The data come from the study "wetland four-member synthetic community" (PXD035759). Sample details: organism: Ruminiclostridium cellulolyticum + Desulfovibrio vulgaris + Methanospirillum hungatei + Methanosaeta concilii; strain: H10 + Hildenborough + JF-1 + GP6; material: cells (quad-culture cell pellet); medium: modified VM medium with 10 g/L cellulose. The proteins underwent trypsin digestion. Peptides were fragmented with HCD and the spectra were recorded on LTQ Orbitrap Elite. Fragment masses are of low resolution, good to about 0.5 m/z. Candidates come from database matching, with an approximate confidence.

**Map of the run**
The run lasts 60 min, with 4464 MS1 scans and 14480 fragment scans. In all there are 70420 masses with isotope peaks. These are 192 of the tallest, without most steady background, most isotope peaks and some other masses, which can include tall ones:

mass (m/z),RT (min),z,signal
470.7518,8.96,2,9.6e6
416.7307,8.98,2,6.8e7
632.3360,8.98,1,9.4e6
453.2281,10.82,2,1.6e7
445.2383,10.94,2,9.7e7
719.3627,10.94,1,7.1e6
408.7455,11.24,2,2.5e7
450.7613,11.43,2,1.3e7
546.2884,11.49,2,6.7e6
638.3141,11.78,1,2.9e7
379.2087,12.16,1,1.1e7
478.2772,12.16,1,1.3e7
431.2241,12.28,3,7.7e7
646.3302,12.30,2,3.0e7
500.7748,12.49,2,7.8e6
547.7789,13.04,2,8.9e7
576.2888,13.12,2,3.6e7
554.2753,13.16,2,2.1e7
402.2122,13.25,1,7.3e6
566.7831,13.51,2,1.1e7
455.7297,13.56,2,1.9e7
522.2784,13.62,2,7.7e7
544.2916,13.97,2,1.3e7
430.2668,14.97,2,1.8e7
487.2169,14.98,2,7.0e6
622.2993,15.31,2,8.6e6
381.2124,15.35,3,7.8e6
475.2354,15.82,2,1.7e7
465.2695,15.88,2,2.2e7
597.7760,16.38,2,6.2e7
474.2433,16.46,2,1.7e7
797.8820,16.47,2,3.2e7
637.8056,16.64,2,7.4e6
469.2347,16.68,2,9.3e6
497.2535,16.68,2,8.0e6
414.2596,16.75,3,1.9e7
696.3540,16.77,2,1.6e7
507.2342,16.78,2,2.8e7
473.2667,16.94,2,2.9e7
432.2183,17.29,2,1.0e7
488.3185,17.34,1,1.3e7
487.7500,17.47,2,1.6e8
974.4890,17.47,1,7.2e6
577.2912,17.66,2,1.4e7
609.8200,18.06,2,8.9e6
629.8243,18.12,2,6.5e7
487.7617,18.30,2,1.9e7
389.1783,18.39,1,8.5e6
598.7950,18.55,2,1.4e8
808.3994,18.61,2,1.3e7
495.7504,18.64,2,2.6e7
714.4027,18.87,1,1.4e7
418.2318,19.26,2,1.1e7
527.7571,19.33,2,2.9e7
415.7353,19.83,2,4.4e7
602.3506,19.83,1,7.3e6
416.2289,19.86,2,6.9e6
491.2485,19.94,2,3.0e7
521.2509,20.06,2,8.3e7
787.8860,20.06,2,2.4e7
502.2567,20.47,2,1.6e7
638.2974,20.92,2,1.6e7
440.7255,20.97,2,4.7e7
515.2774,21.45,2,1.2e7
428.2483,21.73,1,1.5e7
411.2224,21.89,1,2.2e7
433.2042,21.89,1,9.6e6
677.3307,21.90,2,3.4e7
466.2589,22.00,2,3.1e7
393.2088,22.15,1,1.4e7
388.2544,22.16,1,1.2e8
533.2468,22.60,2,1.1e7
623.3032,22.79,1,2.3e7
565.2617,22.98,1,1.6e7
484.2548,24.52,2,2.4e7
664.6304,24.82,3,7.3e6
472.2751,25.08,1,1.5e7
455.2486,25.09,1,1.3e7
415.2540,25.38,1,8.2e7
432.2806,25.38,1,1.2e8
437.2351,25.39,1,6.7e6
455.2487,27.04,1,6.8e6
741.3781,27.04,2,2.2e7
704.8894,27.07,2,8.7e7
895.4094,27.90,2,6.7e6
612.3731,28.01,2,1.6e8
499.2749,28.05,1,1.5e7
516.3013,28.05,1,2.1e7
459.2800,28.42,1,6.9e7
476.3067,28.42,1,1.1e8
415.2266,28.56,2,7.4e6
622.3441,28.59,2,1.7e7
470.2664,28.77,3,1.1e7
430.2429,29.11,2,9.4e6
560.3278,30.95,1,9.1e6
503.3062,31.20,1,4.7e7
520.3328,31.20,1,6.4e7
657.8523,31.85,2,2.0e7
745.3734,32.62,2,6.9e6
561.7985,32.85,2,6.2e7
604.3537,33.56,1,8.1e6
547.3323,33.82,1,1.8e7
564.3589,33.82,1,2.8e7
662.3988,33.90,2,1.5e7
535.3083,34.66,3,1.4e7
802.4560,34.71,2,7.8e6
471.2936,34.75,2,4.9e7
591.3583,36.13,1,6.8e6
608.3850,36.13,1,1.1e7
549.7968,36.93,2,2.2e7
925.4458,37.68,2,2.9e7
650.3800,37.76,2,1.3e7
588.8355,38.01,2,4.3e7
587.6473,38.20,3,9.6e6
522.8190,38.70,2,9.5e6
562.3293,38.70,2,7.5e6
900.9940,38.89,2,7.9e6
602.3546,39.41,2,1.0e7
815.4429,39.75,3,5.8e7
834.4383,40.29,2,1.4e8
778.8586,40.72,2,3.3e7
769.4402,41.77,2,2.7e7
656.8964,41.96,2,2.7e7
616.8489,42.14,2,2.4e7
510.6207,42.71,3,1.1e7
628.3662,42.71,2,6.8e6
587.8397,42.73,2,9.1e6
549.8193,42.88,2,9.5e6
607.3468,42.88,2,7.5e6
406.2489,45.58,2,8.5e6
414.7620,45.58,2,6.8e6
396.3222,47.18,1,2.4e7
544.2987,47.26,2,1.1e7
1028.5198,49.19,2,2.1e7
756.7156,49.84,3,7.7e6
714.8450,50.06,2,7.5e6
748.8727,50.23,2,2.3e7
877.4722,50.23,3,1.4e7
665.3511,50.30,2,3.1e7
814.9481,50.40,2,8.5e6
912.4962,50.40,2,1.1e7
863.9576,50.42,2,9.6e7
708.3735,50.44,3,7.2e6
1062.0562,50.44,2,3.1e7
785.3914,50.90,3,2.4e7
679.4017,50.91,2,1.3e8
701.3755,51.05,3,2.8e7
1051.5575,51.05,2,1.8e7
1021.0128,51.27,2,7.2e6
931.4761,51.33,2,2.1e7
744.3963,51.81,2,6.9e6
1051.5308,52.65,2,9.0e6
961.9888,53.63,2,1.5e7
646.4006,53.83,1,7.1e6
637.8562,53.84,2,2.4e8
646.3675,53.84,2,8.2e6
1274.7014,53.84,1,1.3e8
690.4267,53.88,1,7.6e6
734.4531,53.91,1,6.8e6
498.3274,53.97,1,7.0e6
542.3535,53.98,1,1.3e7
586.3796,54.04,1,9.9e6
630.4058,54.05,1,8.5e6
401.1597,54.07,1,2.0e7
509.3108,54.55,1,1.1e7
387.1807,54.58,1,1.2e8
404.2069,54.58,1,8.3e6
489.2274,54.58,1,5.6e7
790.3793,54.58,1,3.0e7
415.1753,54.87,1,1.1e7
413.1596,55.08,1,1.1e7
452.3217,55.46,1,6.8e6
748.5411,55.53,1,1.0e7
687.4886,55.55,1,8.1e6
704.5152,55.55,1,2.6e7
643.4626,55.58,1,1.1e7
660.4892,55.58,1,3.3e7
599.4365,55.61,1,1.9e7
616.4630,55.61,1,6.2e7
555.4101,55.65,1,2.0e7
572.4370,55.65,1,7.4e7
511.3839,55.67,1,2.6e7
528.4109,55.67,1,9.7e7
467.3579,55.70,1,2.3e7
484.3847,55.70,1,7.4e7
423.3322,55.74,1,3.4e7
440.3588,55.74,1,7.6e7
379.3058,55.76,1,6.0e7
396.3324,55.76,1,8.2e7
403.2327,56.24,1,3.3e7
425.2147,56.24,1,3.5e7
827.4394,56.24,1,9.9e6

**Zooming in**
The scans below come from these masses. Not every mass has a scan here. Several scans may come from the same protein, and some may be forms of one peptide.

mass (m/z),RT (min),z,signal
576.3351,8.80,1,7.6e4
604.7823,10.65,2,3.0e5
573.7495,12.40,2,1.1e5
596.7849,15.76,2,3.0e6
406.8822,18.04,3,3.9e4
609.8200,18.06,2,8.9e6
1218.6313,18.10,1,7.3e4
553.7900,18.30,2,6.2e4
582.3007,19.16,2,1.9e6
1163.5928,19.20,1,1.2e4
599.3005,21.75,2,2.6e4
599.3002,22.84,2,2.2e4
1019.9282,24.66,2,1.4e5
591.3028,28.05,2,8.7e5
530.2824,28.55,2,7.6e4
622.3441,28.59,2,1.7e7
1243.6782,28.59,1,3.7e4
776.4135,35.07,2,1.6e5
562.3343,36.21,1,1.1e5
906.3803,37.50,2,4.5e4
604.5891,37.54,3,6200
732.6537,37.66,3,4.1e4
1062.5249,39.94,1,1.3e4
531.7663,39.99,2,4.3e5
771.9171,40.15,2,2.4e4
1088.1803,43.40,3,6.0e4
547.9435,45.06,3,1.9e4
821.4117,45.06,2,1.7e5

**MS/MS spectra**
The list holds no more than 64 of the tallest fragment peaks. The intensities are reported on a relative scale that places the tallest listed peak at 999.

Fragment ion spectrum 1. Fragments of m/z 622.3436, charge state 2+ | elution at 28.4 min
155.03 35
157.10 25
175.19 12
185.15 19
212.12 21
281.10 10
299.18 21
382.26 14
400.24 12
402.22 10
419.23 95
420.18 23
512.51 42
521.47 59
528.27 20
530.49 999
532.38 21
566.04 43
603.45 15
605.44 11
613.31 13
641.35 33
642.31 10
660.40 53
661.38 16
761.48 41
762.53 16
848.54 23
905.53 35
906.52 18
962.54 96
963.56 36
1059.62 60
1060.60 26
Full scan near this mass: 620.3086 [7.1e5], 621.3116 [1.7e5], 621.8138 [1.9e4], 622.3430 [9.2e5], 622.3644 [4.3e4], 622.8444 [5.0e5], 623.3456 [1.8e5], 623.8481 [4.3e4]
Peptide matches:
- LAPGGSTGAIPFR: 0.99
Source protein: cellulase (Ccel_1648, B8I2K6)
Marked peaks: y1 175.19 | b2 185.15 | y3 419.23 | y3 M+1 420.18 | y11-H2O++ 521.47 | y11++ 530.49 | y4 532.38 | y12++ 566.04 | y5 603.45 | b8 641.35 | y6 660.40 | y6 M+1 661.38 | y7 761.48 | y7 M+1 762.53 | y8 848.54 | y9 905.53 | y9 M+1 906.52 | y10 962.54 | y10 M+1 963.56 | y11 1059.62 | y11 M+1 1060.60

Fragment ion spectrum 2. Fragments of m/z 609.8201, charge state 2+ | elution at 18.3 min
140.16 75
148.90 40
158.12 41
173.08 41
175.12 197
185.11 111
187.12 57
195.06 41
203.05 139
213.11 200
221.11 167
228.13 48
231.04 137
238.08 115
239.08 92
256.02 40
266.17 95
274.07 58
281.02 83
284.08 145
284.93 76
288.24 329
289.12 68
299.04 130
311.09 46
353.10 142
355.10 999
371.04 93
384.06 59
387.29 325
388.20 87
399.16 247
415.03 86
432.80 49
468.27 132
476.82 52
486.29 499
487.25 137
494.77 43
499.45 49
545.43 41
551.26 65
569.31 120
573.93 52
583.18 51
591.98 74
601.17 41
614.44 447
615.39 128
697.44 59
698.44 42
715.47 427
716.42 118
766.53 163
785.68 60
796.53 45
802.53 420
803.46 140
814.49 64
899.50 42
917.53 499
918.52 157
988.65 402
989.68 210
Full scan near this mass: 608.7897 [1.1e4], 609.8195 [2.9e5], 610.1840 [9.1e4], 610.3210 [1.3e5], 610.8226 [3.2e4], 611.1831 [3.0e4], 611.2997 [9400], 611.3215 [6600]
Peptide matches:
- ETADSTQVVLR: 0.99
Source protein: cellulase (Ccel_1648, B8I2K6)
Marked peaks: y1-NH3 158.12 | y1 175.12 | a2 203.05 | b2-H2O 213.11 | b2 231.04 | a3 274.07 | b3-H2O 284.08 | y2 288.24 | y3 387.29 | y3 M+1 388.20 | b4-H2O 399.16 | y4-H2O 468.27 | y4 486.29 | y4 M+1 487.25 | y9++ 494.77 | y10++ 545.43 | y5 614.44 | y5 M+1 615.39 | y6-H2O 697.44 | y6 715.47 | y6 M+1 716.42 | y7 802.53 | y7 M+1 803.46 | b8-H2O 814.49 | y8-H2O 899.50 | y8 917.53 | y8 M+1 918.52 | y9 988.65 | y9 M+1 989.68

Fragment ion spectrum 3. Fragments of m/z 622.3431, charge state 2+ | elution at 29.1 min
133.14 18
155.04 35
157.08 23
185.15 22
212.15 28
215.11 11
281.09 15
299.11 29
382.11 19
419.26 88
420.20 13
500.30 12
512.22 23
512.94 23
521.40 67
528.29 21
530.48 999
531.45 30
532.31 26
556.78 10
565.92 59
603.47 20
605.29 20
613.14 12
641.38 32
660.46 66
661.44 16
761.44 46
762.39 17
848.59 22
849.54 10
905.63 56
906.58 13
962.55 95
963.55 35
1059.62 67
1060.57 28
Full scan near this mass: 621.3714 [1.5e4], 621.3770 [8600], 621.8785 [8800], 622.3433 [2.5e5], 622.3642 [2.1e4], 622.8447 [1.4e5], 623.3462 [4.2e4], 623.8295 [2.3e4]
Same precursor as scan 1. Shared peaks include that scan's y6, y7, y8, y9, y10, y11, y11++ and y12++.
Peptide matches:
- LAPGGSTGAIPFR: 0.99
Source protein: cellulase (Ccel_1648, B8I2K6)
Marked peaks: b2 185.15 | y3 419.26 | y3 M+1 420.20 | y11-H2O++ 521.40 | y11++ 530.48 | y12++ 565.92 | y5 603.47 | b8 641.38 | y6 660.46 | y6 M+1 661.44 | y7 761.44 | y7 M+1 762.39 | y8 848.59 | y8 M+1 849.54 | y9 905.63 | y9 M+1 906.58 | y10 962.55 | y10 M+1 963.55 | y11 1059.62 | y11 M+1 1060.57

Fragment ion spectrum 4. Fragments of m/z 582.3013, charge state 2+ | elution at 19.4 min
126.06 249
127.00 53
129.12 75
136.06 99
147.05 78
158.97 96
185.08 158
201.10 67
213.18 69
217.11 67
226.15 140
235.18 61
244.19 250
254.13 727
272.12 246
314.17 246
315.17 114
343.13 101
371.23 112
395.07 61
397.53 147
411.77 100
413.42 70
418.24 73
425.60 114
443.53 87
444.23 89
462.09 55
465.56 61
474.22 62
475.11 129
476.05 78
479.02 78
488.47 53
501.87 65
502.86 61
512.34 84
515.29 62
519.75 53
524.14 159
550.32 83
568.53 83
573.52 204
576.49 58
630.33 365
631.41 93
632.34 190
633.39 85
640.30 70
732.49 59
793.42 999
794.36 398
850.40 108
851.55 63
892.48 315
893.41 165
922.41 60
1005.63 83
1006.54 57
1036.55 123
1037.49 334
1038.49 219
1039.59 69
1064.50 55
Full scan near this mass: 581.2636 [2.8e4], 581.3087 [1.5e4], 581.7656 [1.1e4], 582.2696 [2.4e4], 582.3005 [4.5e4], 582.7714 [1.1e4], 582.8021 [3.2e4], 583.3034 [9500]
Peptide matches:
- GTLVYGEEAPK: 0.99
Source protein: cellulase (Ccel_1648, B8I2K6)
Marked peaks: y1-H2O 129.12 | imm Y 136.06 | y1 147.05 | b2 158.97 | y2-H2O 226.15 | y2 or a3 244.19 | b3-H2O 254.13 | b3 272.12 | y3 315.17 | b4 371.23 | y4 444.23 | parent-H2O++ 573.52 | y6 630.33 | y6 M+1 631.41 | y7 793.42 | y7 M+1 794.36 | y8 892.48 | y8 M+1 893.41 | y9 1005.63 | y9 M+1 1006.54

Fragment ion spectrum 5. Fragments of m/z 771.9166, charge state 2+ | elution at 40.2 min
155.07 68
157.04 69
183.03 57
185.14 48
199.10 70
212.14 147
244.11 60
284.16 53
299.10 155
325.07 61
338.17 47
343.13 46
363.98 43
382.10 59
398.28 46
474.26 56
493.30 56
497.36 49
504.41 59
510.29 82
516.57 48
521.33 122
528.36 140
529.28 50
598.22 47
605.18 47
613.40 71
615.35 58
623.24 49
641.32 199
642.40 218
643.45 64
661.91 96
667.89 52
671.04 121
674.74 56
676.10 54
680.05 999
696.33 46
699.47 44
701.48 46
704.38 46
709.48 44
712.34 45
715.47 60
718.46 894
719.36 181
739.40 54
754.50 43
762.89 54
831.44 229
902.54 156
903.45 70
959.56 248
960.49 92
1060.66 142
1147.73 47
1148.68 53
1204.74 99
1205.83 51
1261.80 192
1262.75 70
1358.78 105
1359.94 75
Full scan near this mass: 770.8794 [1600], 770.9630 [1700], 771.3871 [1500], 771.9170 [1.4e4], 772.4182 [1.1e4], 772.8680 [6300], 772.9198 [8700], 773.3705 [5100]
Relative to scan 1, the neutral mass is about 299.15 Da heavier. Shared peaks include scan 1's b2 and b8. Shifted by that mass: scan 1's y1 to 474.26 (y4 here), y3 to 718.46 (y6 here), y4 to 831.44 (y7 here), y5 to 902.54 (y8 here), y6 to 959.56 (y9 here).
Peptide matches:
- LAPGGSTGAIPFRIEG: 0.99
Source protein: cellulase (Ccel_1648, B8I2K6)
Marked peaks: b2 185.14 | y4 474.26 | b8 641.32 | y14-H2O++ 671.04 | y14++ 680.05 | y6-NH3 701.48 | b9 712.34 | y15++ 715.47 | y6 718.46 | y6 M+1 719.36 | y7 831.44 | y8 902.54 | y8 M+1 903.45 | y9 959.56 | y9 M+1 960.49 | y10 1060.66 | y11 1147.73 | y12 1204.74 | y12 M+1 1205.83 | y13 1261.80 | y13 M+1 1262.75 | y14 1358.78 | y14 M+1 1359.94

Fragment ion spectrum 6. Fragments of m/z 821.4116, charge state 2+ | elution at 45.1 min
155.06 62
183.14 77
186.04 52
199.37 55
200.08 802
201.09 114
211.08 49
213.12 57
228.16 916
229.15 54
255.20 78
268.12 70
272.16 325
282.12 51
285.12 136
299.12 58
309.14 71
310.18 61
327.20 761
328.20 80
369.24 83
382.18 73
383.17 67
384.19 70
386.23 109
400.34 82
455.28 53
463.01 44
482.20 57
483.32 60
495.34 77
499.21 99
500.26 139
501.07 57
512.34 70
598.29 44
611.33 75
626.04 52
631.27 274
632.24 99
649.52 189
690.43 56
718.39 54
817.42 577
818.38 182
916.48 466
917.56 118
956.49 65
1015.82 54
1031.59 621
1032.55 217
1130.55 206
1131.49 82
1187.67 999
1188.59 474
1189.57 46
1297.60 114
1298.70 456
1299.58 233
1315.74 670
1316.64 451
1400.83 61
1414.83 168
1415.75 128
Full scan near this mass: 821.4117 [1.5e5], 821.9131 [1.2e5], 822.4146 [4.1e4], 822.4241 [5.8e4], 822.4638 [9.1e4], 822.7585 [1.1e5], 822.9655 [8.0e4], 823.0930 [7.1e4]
Peptide matches:
- NLVQGVDVWMNNPR: 0.99
Source protein: Alpha-glucan phosphorylase (Ccel_2215, B8I4Q3)
Marked peaks: a2 200.08 | b2-NH3 211.08 | b2 228.16 | y2-NH3 255.20 | y2 272.16 | a3 299.12 | b3-H2O 309.14 | b3 327.20 | y3-NH3 369.24 | y3 386.23 | b4 455.28 | y4-H2O 482.20 | y4-NH3 483.32 | b5-NH3 495.34 | y4 500.26 | y4 M+1 501.07 | b5 512.34 | b6 611.33 | y5 631.27 | y5 M+1 632.24 | y11-H2O++ 649.52 | y6 817.42 | y6 M+1 818.38 | y7 916.48 | y7 M+1 917.56 | y8 1031.59 | y8 M+1 1032.55 | y9 1130.55 | y9 M+1 1131.49 | y10 1187.67 | y10 M+1 1188.59 | y11-H2O 1297.60 | y11 1315.74 | y11 M+1 1316.64 | y12 1414.83 | y12 M+1 1415.75

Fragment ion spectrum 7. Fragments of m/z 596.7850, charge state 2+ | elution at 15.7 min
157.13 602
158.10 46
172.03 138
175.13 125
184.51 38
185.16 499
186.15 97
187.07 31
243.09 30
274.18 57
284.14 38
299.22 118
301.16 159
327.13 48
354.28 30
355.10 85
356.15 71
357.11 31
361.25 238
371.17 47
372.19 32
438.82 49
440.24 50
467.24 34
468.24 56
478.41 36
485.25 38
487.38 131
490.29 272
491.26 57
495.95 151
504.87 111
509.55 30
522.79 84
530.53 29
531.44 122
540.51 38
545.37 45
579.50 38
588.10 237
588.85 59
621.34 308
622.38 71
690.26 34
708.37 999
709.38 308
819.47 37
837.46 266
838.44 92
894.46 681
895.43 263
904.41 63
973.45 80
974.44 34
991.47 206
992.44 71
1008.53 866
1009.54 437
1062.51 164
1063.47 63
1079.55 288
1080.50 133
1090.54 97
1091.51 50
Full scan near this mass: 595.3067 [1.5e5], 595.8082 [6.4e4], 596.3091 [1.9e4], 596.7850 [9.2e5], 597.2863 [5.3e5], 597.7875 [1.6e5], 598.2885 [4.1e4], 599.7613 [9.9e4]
Peptide matches:
- LANGESMESVR: 0.99
Source protein: Alpha-glucan phosphorylase (Ccel_2215, B8I4Q3)
Marked peaks: a2 157.13 | y1 175.13 | b2 185.16 | y2 274.18 | b3 299.22 | y3 361.25 | b5-H2O 467.24 | b5-NH3 468.24 | b5 485.25 | y4 490.29 | y4 M+1 491.26 | y9-H2O++ 495.95 | y9++ 504.87 | y10-H2O++ 531.44 | y10++ 540.51 | parent-H2O++ 588.10 | y5 621.34 | y5 M+1 622.38 | y6-H2O 690.26 | y6 708.37 | y6 M+1 709.38 | y7-H2O 819.47 | y7 837.46 | y7 M+1 838.44 | y8 894.46 | y8 M+1 895.43 | y9-NH3 991.47 | y9-NH3 M+1 992.44 | y9 1008.53 | y9 M+1 1009.54 | y10-NH3 1062.51 | y10-NH3 M+1 1063.47 | y10 1079.55 | y10 M+1 1080.50

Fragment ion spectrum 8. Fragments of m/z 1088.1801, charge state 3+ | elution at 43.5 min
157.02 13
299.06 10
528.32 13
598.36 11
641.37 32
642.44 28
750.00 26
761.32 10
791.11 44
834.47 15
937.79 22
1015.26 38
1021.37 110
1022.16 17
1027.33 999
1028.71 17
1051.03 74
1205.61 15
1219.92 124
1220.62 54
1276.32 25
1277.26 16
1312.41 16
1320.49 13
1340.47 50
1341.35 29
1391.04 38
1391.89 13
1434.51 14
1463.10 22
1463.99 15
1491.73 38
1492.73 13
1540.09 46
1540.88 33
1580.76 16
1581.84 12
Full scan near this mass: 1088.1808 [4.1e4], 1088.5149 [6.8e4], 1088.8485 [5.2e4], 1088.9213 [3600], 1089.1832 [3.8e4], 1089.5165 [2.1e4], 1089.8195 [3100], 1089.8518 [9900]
Peptide matches:
- LAPGGSTGAIPFRIEGASPYDQSNDYSYNSK: 0.90
Source protein: cellulase (Ccel_1648, B8I2K6)
Marked peaks: b8 641.37 | y6 761.32 | y13++ 791.11 | y29-NH3+++ or b21-NH3++ 1021.37 | y21++ 1219.92 | y22++ 1276.32 | y24++ 1340.47 | y25++ 1391.04 | y27++ 1463.10 | y29++ 1540.09

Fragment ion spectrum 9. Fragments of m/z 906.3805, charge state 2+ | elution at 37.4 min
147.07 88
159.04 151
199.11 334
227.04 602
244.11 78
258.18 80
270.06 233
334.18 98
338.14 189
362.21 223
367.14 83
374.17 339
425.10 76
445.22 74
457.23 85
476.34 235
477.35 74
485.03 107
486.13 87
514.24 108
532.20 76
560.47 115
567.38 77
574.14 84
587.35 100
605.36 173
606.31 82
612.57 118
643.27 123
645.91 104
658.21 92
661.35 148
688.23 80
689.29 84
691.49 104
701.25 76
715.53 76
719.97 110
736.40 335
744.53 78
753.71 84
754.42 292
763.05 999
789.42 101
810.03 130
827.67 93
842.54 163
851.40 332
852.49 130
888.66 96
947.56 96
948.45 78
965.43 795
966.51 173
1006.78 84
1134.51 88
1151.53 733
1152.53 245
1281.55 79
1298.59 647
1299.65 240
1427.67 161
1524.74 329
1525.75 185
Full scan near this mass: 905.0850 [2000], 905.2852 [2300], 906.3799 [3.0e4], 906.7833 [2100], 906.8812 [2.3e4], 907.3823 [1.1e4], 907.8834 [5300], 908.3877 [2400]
Peptide matches:
- ASEPEFWNDMENSQK: 0.99
Source protein: Peptide chain release factor 2 (prfB, B8I4P4)
Marked peaks: y1 147.07 | y2-NH3 258.18 | b3-H2O 270.06 | y3 362.21 | b4-H2O 367.14 | y4 476.34 | y4 M+1 477.35 | b5 514.24 | y9-H2O++ 567.38 | y5-H2O 587.35 | y5 605.36 | y5 M+1 606.31 | b6-H2O 643.27 | b6 661.35 | y6 736.40 | y12++ 763.05 | y13++ 827.67 | y7 851.40 | y7 M+1 852.49 | y8 965.43 | y8 M+1 966.51 | y9-NH3 1134.51 | y9 1151.53 | y9 M+1 1152.53 | y10-NH3 1281.55 | y10 1298.59 | y10 M+1 1299.65 | y11 1427.67 | y12 1524.74 | y12 M+1 1525.75

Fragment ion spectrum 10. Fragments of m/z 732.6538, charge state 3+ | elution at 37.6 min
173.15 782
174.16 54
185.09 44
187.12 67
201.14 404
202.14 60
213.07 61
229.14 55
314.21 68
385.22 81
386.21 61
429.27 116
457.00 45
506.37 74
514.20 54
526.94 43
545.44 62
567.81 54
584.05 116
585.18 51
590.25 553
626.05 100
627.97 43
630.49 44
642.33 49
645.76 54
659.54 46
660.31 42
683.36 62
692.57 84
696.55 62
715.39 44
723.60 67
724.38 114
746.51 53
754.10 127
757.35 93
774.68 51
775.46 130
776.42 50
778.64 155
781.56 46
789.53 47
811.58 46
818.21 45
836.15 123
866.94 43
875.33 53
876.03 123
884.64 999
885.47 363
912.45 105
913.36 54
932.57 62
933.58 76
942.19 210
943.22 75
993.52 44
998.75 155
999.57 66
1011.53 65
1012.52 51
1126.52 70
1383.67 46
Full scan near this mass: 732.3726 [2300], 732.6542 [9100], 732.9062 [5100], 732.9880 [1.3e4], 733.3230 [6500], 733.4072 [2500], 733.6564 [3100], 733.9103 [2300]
Peptide matches:
- SILDPDGDGTVDVHGGFHDAGD: 0.99
Source protein: cellulase (Ccel_1648, B8I2K6)
Marked peaks: a2 173.15 | b2 201.14 | b3 314.21 | b4 429.27 | y10++ 506.37 | y5 514.20 | b11-H2O++ 526.94 | y18-H2O+++ or b12-H2O++ 584.05 | y18+++ 590.25 | y14-H2O++ 683.36 | y14++ 692.57 | y8-H2O 757.35 | y8 775.46 | y8 M+1 776.42 | y16++ 778.64 | y17++ 836.15 | y18++ 884.64 | y9 912.45 | y9 M+1 913.36 | y19++ 942.19 | y10-H2O 993.52 | y20++ 998.75 | y10 1011.53 | y10 M+1 1012.52 | y11 1126.52 | y14 1383.67

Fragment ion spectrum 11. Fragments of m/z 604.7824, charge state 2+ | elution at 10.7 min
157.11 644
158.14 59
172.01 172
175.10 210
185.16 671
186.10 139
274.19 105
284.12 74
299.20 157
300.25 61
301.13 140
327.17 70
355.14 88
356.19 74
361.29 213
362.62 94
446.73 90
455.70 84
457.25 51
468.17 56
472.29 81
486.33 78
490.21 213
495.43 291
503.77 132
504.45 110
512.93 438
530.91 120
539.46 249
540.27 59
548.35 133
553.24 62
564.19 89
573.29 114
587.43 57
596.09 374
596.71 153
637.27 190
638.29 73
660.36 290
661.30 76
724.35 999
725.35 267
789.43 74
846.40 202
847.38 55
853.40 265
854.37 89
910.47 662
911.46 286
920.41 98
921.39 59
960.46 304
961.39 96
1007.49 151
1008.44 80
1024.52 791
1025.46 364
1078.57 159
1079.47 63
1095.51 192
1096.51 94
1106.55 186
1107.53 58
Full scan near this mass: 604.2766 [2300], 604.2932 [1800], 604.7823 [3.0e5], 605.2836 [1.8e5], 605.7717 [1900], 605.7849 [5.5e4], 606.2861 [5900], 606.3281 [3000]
Compared with scan 7, this peptide measures about 15.99 Da heavier. Recurring here: that scan's b2, b3, y1, y2, y3 and y4. Moved by the same mass: that scan's y5 to 637.27, y6 to 724.35, y7 to 853.40, y8 to 910.47, y9 to 1024.52.
Peptide matches:
- LANGESM(ox)ESVR: 0.99
Source protein: Alpha-glucan phosphorylase (Ccel_2215, B8I4Q3)
Marked peaks: a2 or y1-H2O 157.11 | y1 175.10 | b2 185.16 | y2 274.19 | b3 299.20 | b4 356.19 | y3 361.29 | y6++ 362.62 | y8++ 455.70 | a5 457.25 | b5-NH3 468.17 | y4-H2O 472.29 | y4 490.21 | y9++ 512.93 | y10++ 548.35 | parent-H2O++ 596.09 | y5 637.27 | y5 M+1 638.29 | y6 724.35 | y6 M+1 725.35 | y7 853.40 | y7 M+1 854.37 | y8 910.47 | y8 M+1 911.46 | y9-NH3 1007.49 | y9-NH3 M+1 1008.44 | y9 1024.52 | y9 M+1 1025.46 | y10 1095.51 | y10 M+1 1096.51

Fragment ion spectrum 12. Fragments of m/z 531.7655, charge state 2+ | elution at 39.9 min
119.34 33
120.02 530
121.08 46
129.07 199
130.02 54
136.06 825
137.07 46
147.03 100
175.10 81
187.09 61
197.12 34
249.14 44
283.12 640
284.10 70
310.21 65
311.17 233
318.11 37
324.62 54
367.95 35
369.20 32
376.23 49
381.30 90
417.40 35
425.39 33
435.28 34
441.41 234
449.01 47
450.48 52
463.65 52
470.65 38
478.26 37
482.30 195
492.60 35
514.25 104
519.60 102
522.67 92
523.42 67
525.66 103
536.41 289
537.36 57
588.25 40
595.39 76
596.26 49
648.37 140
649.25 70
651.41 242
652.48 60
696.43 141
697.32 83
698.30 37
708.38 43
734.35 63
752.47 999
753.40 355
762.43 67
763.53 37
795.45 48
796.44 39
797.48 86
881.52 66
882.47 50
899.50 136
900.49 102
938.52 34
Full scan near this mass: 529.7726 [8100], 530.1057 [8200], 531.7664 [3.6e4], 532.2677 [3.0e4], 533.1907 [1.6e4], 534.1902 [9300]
Peptide matches:
- YFTDTFLR: 0.99
Source protein: cellulase (Ccel_1648, B8I2K6)
Marked peaks: imm F 120.02 | y1 175.10 | a2 283.12 | b2 311.17 | y3-H2O 417.40 | y3 435.28 | y7-H2O++ 441.41 | parent-H2O++ 522.67 | y4 536.41 | y4 M+1 537.36 | y5 651.41 | y5 M+1 652.48 | y6-H2O 734.35 | y6 752.47 | y6 M+1 753.40 | y7-H2O 881.52 | y7 899.50

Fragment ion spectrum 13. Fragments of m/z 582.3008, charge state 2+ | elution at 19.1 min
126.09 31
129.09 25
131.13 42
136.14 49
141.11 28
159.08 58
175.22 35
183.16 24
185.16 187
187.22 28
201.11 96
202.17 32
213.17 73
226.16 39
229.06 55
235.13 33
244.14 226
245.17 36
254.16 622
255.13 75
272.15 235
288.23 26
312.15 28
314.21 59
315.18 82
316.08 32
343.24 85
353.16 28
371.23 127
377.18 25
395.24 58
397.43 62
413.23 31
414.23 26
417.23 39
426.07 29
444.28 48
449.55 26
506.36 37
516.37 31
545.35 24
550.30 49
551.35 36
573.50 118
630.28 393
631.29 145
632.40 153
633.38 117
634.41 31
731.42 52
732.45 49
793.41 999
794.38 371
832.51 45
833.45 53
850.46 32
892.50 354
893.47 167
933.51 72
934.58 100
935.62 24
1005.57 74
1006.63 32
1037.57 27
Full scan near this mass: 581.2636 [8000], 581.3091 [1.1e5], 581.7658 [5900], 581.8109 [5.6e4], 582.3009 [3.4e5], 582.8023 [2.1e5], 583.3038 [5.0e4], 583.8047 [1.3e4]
Same precursor as scan 4 and at about the same time. Shared peaks include that scan's b3, b4, y3, y4, y6, y7, y8 and y9.
Peptide matches:
- GTLVYGEEAPK: 0.99
Source protein: cellulase (Ccel_1648, B8I2K6)
Marked peaks: y1-H2O 129.09 | a2 131.13 | imm Y 136.14 | b2-H2O 141.11 | b2 159.08 | y2-H2O 226.16 | y2 or a3 244.14 | b3-H2O 254.16 | b3 272.15 | y3 315.18 | a4 343.24 | b4-H2O 353.16 | b4 371.23 | y4 444.28 | b5-H2O 516.37 | parent-H2O++ 573.50 | y6 630.28 | y6 M+1 631.29 | y7 793.41 | y7 M+1 794.38 | y8 892.50 | y8 M+1 893.47 | y9 1005.57 | y9 M+1 1006.63

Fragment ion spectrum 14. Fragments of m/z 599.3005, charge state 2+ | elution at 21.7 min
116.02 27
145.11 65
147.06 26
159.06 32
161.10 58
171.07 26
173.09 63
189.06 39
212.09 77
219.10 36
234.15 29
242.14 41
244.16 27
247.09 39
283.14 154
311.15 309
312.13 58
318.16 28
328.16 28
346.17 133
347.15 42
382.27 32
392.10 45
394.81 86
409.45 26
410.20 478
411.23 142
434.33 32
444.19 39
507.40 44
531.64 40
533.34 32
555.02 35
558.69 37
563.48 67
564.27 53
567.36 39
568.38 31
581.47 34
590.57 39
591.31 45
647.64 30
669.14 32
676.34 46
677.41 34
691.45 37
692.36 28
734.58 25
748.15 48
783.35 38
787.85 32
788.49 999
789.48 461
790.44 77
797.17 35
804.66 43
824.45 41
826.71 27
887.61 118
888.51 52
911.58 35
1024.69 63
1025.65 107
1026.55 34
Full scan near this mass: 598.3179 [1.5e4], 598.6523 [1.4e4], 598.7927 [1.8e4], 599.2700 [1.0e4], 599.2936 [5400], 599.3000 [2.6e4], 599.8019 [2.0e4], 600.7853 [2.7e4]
Peptide matches:
- M(ox)YVPAITGSSR: 0.90
Source protein: Alpha-glucan phosphorylase (Ccel_2215, B8I4Q3)
Marked peaks: a2 283.14 | b2 311.15 | y7++ 346.17 | a3 382.27 | y8++ 394.81 | b3 410.20 | b3 M+1 411.23 | y8 788.49 | y8 M+1 789.48 | y9 887.61 | y9 M+1 888.51

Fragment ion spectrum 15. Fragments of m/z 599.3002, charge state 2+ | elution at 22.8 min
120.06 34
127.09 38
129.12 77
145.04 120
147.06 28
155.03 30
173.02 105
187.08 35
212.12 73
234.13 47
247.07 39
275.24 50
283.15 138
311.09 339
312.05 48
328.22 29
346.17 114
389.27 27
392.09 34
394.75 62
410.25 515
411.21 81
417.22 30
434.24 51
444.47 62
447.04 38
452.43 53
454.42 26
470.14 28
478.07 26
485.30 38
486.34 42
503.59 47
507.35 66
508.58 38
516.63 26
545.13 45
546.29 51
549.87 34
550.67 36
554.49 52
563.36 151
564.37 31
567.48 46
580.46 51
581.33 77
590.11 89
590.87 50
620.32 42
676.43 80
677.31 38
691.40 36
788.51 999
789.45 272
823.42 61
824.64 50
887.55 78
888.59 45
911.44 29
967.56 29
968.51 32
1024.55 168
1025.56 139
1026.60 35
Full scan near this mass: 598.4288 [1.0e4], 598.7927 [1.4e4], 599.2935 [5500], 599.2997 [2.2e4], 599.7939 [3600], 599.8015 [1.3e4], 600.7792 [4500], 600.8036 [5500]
The same precursor as scan 14. Shared peaks include scan 14's b2, b3, y7++, y8, y8++ and y9.
Peptide matches:
- M(ox)YVPAITGSSR: 0.99
Source protein: Alpha-glucan phosphorylase (Ccel_2215, B8I4Q3)
Marked peaks: a1 120.06 | a2 283.15 | b2 311.09 | y7++ 346.17 | y4-NH3 389.27 | y8++ 394.75 | b3 410.25 | b3 M+1 411.21 | parent-H2O++ 590.11 | y6 620.32 | y8 788.51 | y8 M+1 789.45 | y9 887.55 | y9 M+1 888.59

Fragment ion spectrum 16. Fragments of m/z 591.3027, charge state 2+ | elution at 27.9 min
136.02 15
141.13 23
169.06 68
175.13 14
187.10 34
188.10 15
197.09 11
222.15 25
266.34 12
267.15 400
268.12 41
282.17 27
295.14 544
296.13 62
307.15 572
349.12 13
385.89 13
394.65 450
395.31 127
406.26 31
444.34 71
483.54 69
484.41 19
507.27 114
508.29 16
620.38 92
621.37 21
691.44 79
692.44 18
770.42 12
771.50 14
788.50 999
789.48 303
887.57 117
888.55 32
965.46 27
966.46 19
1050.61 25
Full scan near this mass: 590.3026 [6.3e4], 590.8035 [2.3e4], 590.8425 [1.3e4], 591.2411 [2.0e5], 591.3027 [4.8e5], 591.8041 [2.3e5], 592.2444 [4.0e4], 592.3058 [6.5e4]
Compared with scan 15, the neutral mass is about 16.00 Da lighter. Shared peaks include scan 15's y6, y8, y8++ and y9. Moved by the same mass: scan 15's b2 to 295.14.
Peptide matches:
- MYVPAITGSSR: 0.99
Source protein: Alpha-glucan phosphorylase (Ccel_2215, B8I4Q3)
Marked peaks: y1 175.13 | a2 267.15 | b2 295.14 | y8++ 394.65 | y4 406.26 | y9++ 444.34 | y5 507.27 | y5 M+1 508.29 | y6 620.38 | y6 M+1 621.37 | y7 691.44 | y7 M+1 692.44 | y8 788.50 | y8 M+1 789.48 | y9 887.57 | y9 M+1 888.55 | y10 1050.61

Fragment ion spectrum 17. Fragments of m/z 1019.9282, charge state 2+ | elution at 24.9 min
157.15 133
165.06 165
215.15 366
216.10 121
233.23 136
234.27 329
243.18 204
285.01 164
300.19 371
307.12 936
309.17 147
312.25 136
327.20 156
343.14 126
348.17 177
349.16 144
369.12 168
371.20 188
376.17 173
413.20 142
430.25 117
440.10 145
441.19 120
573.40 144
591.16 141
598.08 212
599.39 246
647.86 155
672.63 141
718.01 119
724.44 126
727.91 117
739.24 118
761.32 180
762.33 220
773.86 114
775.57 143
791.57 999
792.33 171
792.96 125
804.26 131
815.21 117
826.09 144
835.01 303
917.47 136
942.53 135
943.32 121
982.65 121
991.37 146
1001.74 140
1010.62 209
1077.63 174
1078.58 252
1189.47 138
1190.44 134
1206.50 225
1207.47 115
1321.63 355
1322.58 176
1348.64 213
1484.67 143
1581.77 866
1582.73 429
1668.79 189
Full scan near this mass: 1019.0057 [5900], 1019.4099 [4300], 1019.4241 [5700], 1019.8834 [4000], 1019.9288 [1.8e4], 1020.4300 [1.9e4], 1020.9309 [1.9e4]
Peptide matches:
- IEGASPYDQSNDYSYN(deam)SK: 0.65
- IEGASPYDQSN(deam)DYSYNSK: 0.25
Source protein: cellulase (Ccel_1648, B8I2K6)
Marked peaks, taking the likeliest candidate: a2 215.15 | y2 234.27 | b2 243.18 | b3 300.19 | b4 371.20 | a5 430.25 | y5 599.39 | y6 762.33 | y13++ 791.57 | y14-H2O++ 826.09 | y14++ 835.01 | y8 991.37 | y9 1078.58 | y10 1206.50 | y10 M+1 1207.47 | y11 1321.63 | y11 M+1 1322.58 | y12 1484.67 | y13 1581.77 | y13 M+1 1582.73 | y14 1668.79

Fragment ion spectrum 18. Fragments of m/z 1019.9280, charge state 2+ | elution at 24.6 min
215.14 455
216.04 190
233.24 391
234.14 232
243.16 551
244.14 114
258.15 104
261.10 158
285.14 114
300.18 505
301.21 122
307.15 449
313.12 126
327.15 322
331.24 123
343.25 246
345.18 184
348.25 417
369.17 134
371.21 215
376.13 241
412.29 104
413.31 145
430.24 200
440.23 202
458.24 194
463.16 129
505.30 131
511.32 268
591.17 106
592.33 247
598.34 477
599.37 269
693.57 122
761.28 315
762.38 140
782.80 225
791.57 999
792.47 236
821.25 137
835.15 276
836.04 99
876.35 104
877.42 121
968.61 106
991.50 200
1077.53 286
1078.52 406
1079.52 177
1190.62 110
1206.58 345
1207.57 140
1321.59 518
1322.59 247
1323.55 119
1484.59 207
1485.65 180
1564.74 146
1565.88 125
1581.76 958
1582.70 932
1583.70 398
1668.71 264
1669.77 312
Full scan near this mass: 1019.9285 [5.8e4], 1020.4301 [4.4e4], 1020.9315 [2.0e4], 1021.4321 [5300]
Peptide matches:
- IEGASPYDQSN(deam)DYSYNSK: 0.80
- IEGASPYDQ(deam)SNDYSYNSK: 0.10
Source protein: cellulase (Ccel_1648, B8I2K6)
Marked peaks, taking the likeliest candidate: a2 215.14 | b2 243.16 | b3 300.18 | y3-NH3 331.24 | a4 343.25 | y3 348.25 | b4 371.21 | a5 430.24 | b5-H2O 440.23 | b5 458.24 | y4 511.32 | y5 598.34 | y6 761.28 | y6 M+1 762.38 | y13++ 791.57 | y14++ 835.15 | y7 876.35 | y8 991.50 | y9 1078.52 | y9 M+1 1079.52 | y10 1206.58 | y10 M+1 1207.57 | y11 1321.59 | y11 M+1 1322.59 | y12 1484.59 | y12 M+1 1485.65 | y13-NH3 1564.74 | y13-NH3 M+1 1565.88 | y13 1581.76 | y13 M+1 1582.70 | y14 1668.71 | y14 M+1 1669.77

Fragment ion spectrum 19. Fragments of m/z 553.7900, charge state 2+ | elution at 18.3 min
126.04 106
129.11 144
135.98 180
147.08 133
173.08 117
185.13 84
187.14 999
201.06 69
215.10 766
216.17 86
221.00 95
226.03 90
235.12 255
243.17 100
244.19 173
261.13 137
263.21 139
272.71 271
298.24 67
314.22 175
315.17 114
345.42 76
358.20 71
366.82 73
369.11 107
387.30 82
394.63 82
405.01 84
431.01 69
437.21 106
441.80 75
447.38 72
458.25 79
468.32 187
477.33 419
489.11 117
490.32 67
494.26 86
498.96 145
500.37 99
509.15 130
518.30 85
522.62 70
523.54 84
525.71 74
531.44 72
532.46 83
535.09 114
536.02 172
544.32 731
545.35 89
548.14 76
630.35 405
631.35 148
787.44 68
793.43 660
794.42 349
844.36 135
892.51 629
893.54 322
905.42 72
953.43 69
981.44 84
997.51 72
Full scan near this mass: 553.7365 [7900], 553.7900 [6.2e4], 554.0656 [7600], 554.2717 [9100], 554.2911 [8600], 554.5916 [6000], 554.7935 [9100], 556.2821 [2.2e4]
Compared with scan 13, the neutral mass is about 57.02 Da lighter. Recurring here: scan 13's y6, y7 and y8. Shifted by that mass: scan 13's b3 to 215.10 (b2 here), b4 to 314.22 (b3 here).
Peptide matches:
- TLVYGEEAPK: 0.99
Source protein: cellulase (Ccel_1648, B8I2K6)
Marked peaks: y1-H2O 129.11 | imm Y 135.98 | y1 147.08 | a2 187.14 | b2 215.10 | y2 244.19 | y3-NH3 298.24 | b3 314.22 | b4 477.33 | parent-H2O++ 544.32 | y6 630.35 | y6 M+1 631.35 | y7 793.43 | y7 M+1 794.42 | y8 892.51 | y8 M+1 893.54

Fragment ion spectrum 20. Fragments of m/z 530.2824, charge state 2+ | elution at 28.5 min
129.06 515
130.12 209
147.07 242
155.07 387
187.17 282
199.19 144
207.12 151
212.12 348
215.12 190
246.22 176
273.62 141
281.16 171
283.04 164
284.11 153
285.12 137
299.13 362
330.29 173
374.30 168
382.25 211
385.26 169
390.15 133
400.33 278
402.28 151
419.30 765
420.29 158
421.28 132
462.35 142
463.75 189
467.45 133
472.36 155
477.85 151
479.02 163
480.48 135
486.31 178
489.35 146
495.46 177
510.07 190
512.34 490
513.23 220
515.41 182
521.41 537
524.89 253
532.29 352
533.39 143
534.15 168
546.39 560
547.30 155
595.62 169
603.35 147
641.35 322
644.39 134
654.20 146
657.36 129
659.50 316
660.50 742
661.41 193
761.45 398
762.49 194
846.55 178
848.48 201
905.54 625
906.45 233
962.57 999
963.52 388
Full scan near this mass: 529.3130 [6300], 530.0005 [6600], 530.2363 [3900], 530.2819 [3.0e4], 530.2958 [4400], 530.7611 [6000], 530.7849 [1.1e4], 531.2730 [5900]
Relative to scan 3, this peptide measures about 184.12 Da lighter. The peaks in common include scan 3's y3, y5, y6, y7, y8, y9 and y10.
Peptide matches:
- PGGSTGAIPFR: 0.99
Source protein: cellulase (Ccel_1648, B8I2K6)
Marked peaks: b2 155.07 | b3 212.12 | b4-H2O 281.16 | b4 299.13 | b5-H2O 382.25 | b5 400.33 | y3-NH3 402.28 | y3 419.30 | y3 M+1 420.29 | parent-H2O++ 521.41 | y4 532.29 | y4 M+1 533.39 | y5 603.35 | b8 641.35 | y6 660.50 | y6 M+1 661.41 | y7 761.45 | y7 M+1 762.49 | y8 848.48 | y9 905.54 | y9 M+1 906.45 | y10 962.57 | y10 M+1 963.52

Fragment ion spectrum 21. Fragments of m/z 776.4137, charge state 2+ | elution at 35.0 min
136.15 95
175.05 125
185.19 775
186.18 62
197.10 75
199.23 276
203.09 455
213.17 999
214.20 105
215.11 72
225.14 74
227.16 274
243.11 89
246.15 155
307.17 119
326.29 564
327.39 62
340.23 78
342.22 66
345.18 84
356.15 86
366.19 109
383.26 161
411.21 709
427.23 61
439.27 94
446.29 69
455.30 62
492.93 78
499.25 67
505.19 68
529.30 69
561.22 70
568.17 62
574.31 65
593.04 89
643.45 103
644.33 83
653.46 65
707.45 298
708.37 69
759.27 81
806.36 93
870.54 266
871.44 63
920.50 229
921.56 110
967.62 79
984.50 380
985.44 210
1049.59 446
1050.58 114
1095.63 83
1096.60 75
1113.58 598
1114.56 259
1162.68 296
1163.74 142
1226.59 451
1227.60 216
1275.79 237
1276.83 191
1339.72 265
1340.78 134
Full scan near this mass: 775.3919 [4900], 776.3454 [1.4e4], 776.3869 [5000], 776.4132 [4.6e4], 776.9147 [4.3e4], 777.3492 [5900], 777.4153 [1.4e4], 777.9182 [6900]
Peptide matches:
- VILLENYNM(ox)TVAR: 0.99
Source protein: Alpha-glucan phosphorylase (Ccel_2215, B8I4Q3)
Marked peaks: imm Y 136.15 | y1 175.05 | a2 185.19 | b2 213.17 | y2 246.15 | b3 326.29 | y3 345.18 | b4 439.27 | y4 446.29 | y8++ 492.93 | y6 707.45 | y6 M+1 708.37 | y7 870.54 | y7 M+1 871.44 | y8 984.50 | y8 M+1 985.44 | y9-H2O 1095.63 | y9 1113.58 | y9 M+1 1114.56 | y10 1226.59 | y10 M+1 1227.60 | y11 1339.72 | y11 M+1 1340.78

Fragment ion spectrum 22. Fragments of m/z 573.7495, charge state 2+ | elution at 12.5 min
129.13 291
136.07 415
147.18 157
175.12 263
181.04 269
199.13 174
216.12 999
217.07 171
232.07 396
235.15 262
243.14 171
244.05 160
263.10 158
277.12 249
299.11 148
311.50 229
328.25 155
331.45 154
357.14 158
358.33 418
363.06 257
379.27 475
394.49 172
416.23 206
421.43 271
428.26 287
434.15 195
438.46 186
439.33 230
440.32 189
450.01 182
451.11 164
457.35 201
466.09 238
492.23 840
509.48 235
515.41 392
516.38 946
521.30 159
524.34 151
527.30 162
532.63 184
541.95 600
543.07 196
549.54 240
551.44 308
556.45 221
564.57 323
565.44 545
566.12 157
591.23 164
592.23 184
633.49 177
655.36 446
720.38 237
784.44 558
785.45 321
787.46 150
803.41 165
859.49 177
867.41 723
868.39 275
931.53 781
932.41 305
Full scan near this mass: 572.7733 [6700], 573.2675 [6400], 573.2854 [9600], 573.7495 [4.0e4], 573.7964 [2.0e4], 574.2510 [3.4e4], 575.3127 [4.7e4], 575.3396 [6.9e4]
Peptide matches:
- SQM(ox)EYIM(ox)GR: 0.99
Source protein: cellulase (Ccel_1648, B8I2K6)
Marked peaks: imm Y 136.07 | y1 175.12 | b2-NH3 199.13 | b2 216.12 | y2 232.07 | y5++ 328.25 | b3 363.06 | y3 379.27 | y4 or b4 492.23 | parent-H2O++ 564.57 | y5 655.36 | y6 784.44 | y6 M+1 785.45 | y7 931.53 | y7 M+1 932.41

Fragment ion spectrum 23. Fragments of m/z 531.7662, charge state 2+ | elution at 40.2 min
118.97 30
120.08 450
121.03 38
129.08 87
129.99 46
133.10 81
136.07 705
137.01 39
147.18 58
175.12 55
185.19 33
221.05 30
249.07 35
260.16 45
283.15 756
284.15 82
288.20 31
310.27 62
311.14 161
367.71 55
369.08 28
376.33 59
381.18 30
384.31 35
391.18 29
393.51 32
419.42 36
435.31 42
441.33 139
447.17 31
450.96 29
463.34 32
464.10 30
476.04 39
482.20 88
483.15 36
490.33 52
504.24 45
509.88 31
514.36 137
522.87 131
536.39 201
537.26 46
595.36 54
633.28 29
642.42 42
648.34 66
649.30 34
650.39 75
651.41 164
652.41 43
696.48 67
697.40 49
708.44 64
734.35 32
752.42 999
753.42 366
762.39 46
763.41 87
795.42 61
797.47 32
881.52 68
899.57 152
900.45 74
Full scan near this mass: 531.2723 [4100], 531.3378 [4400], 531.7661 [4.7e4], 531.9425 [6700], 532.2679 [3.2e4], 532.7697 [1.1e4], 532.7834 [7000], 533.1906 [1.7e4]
Same precursor as scan 12 and at about the same time. The peaks in common include that scan's b2, y1, y3, y4, y5, y6 and y7.
Peptide matches:
- YFTDTFLR: 0.99
Source protein: cellulase (Ccel_1648, B8I2K6)
Marked peaks: imm F 120.08 | y1 175.12 | a2 283.15 | y2 288.20 | b2 311.14 | a3 384.31 | y3 435.31 | y7-H2O++ 441.33 | parent-H2O++ 522.87 | y4 536.39 | y4 M+1 537.26 | y5 651.41 | y5 M+1 652.41 | y6-H2O 734.35 | y6 752.42 | y6 M+1 753.42 | y7-H2O 881.52 | y7 899.57 | y7 M+1 900.45

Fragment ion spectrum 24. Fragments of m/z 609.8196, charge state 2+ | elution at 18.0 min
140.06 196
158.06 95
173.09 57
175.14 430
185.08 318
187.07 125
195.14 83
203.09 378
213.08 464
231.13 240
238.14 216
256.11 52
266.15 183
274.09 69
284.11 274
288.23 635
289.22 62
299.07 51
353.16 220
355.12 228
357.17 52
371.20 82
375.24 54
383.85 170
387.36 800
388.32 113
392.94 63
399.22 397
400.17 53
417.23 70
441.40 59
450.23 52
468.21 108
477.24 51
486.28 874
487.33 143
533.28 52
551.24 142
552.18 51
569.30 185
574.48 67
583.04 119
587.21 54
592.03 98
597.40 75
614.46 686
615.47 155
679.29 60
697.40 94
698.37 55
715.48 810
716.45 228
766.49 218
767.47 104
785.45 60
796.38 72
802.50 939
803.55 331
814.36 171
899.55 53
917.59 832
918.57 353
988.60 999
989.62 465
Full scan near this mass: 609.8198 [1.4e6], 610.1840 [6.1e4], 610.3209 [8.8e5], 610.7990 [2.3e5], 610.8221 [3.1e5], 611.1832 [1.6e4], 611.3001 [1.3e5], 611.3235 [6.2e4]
The same precursor as scan 2 and at about the same time. Shared peaks include scan 2's y2, y3, y4, y5, y6, y7, y8 and y9.
Peptide matches:
- ETADSTQVVLR: 0.99
Source protein: cellulase (Ccel_1648, B8I2K6)
Marked peaks: y1-NH3 158.06 | y1 175.14 | a2 203.09 | b2-H2O 213.08 | b2 231.13 | a3 274.09 | b3-H2O 284.11 | y2 288.23 | y3 387.36 | y3 M+1 388.32 | b4-H2O 399.22 | b4 417.23 | y8-H2O++ 450.23 | y4 486.28 | y4 M+1 487.33 | b6-H2O 587.21 | y5-NH3 597.40 | y5 614.46 | y5 M+1 615.47 | y6-H2O 697.40 | y6 715.48 | y6 M+1 716.45 | y7-NH3 785.45 | y7 802.50 | y7 M+1 803.55 | b8-H2O 814.36 | y8-H2O 899.55 | y8 917.59 | y8 M+1 918.57 | y9 988.60 | y9 M+1 989.62

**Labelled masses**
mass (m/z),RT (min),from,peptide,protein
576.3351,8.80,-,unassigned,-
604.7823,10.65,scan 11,LANGESM(ox)ESVR,Alpha-glucan phosphorylase (B8I4Q3)
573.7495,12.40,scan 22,SQM(ox)EYIM(ox)GR,cellulase (B8I2K6)
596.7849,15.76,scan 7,LANGESMESVR,Alpha-glucan phosphorylase (B8I4Q3)
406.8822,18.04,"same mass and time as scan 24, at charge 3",ETADSTQVVLR,cellulase (B8I2K6)
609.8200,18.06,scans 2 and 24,ETADSTQVVLR,cellulase (B8I2K6)
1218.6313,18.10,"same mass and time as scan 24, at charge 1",ETADSTQVVLR,cellulase (B8I2K6)
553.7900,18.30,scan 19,TLVYGEEAPK,cellulase (B8I2K6)
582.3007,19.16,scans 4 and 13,GTLVYGEEAPK,cellulase (B8I2K6)
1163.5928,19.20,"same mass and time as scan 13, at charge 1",GTLVYGEEAPK,cellulase (B8I2K6)
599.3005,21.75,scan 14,M(ox)YVPAITGSSR,Alpha-glucan phosphorylase (B8I4Q3)
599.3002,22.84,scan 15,M(ox)YVPAITGSSR,Alpha-glucan phosphorylase (B8I4Q3)
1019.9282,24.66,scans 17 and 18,IEGASPYDQSN(deam)DYSYNSK (site uncertain),cellulase (B8I2K6)
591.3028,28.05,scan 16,MYVPAITGSSR,Alpha-glucan phosphorylase (B8I4Q3)
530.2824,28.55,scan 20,PGGSTGAIPFR,cellulase (B8I2K6)
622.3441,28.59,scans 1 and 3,LAPGGSTGAIPFR,cellulase (B8I2K6)
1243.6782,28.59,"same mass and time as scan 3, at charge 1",LAPGGSTGAIPFR,cellulase (B8I2K6)
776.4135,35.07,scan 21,VILLENYNM(ox)TVAR,Alpha-glucan phosphorylase (B8I4Q3)
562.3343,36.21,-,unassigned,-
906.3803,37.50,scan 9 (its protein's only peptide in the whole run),ASEPEFWNDMENSQK,prfB (rests on one peptide)
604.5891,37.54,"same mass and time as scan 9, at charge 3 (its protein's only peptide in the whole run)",ASEPEFWNDMENSQK,prfB (rests on one peptide)
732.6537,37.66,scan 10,SILDPDGDGTVDVHGGFHDAGD,cellulase (B8I2K6)
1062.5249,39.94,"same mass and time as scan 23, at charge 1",YFTDTFLR,cellulase (B8I2K6)
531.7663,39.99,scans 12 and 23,YFTDTFLR,cellulase (B8I2K6)
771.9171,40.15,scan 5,LAPGGSTGAIPFRIEG,cellulase (B8I2K6)
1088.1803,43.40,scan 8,LAPGGSTGAIPFRIEGASPYDQSNDYSYNSK,cellulase (B8I2K6)
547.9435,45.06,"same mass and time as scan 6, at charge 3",NLVQGVDVWMNNPR,Alpha-glucan phosphorylase (B8I4Q3)
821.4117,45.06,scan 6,NLVQGVDVWMNNPR,Alpha-glucan phosphorylase (B8I4Q3)

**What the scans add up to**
- Scans 1, 2, 3, 4, 5, 8, 10, 12, 13, 17, 18, 19, 20, 22, 23 and 24: 11 peptides of cellulase (Ccel_1648, B8I2K6). These scans cover residues 112-133, 174-181, 442-450, 570-580, 707-717 and 826-856 of its 949 residues.
- Scans 6, 7, 11, 14, 15, 16 and 21: 4 peptides of Alpha-glucan phosphorylase (Ccel_2215, B8I4Q3). These scans cover residues 477-487, 568-594 and 706-716 of its 853 residues.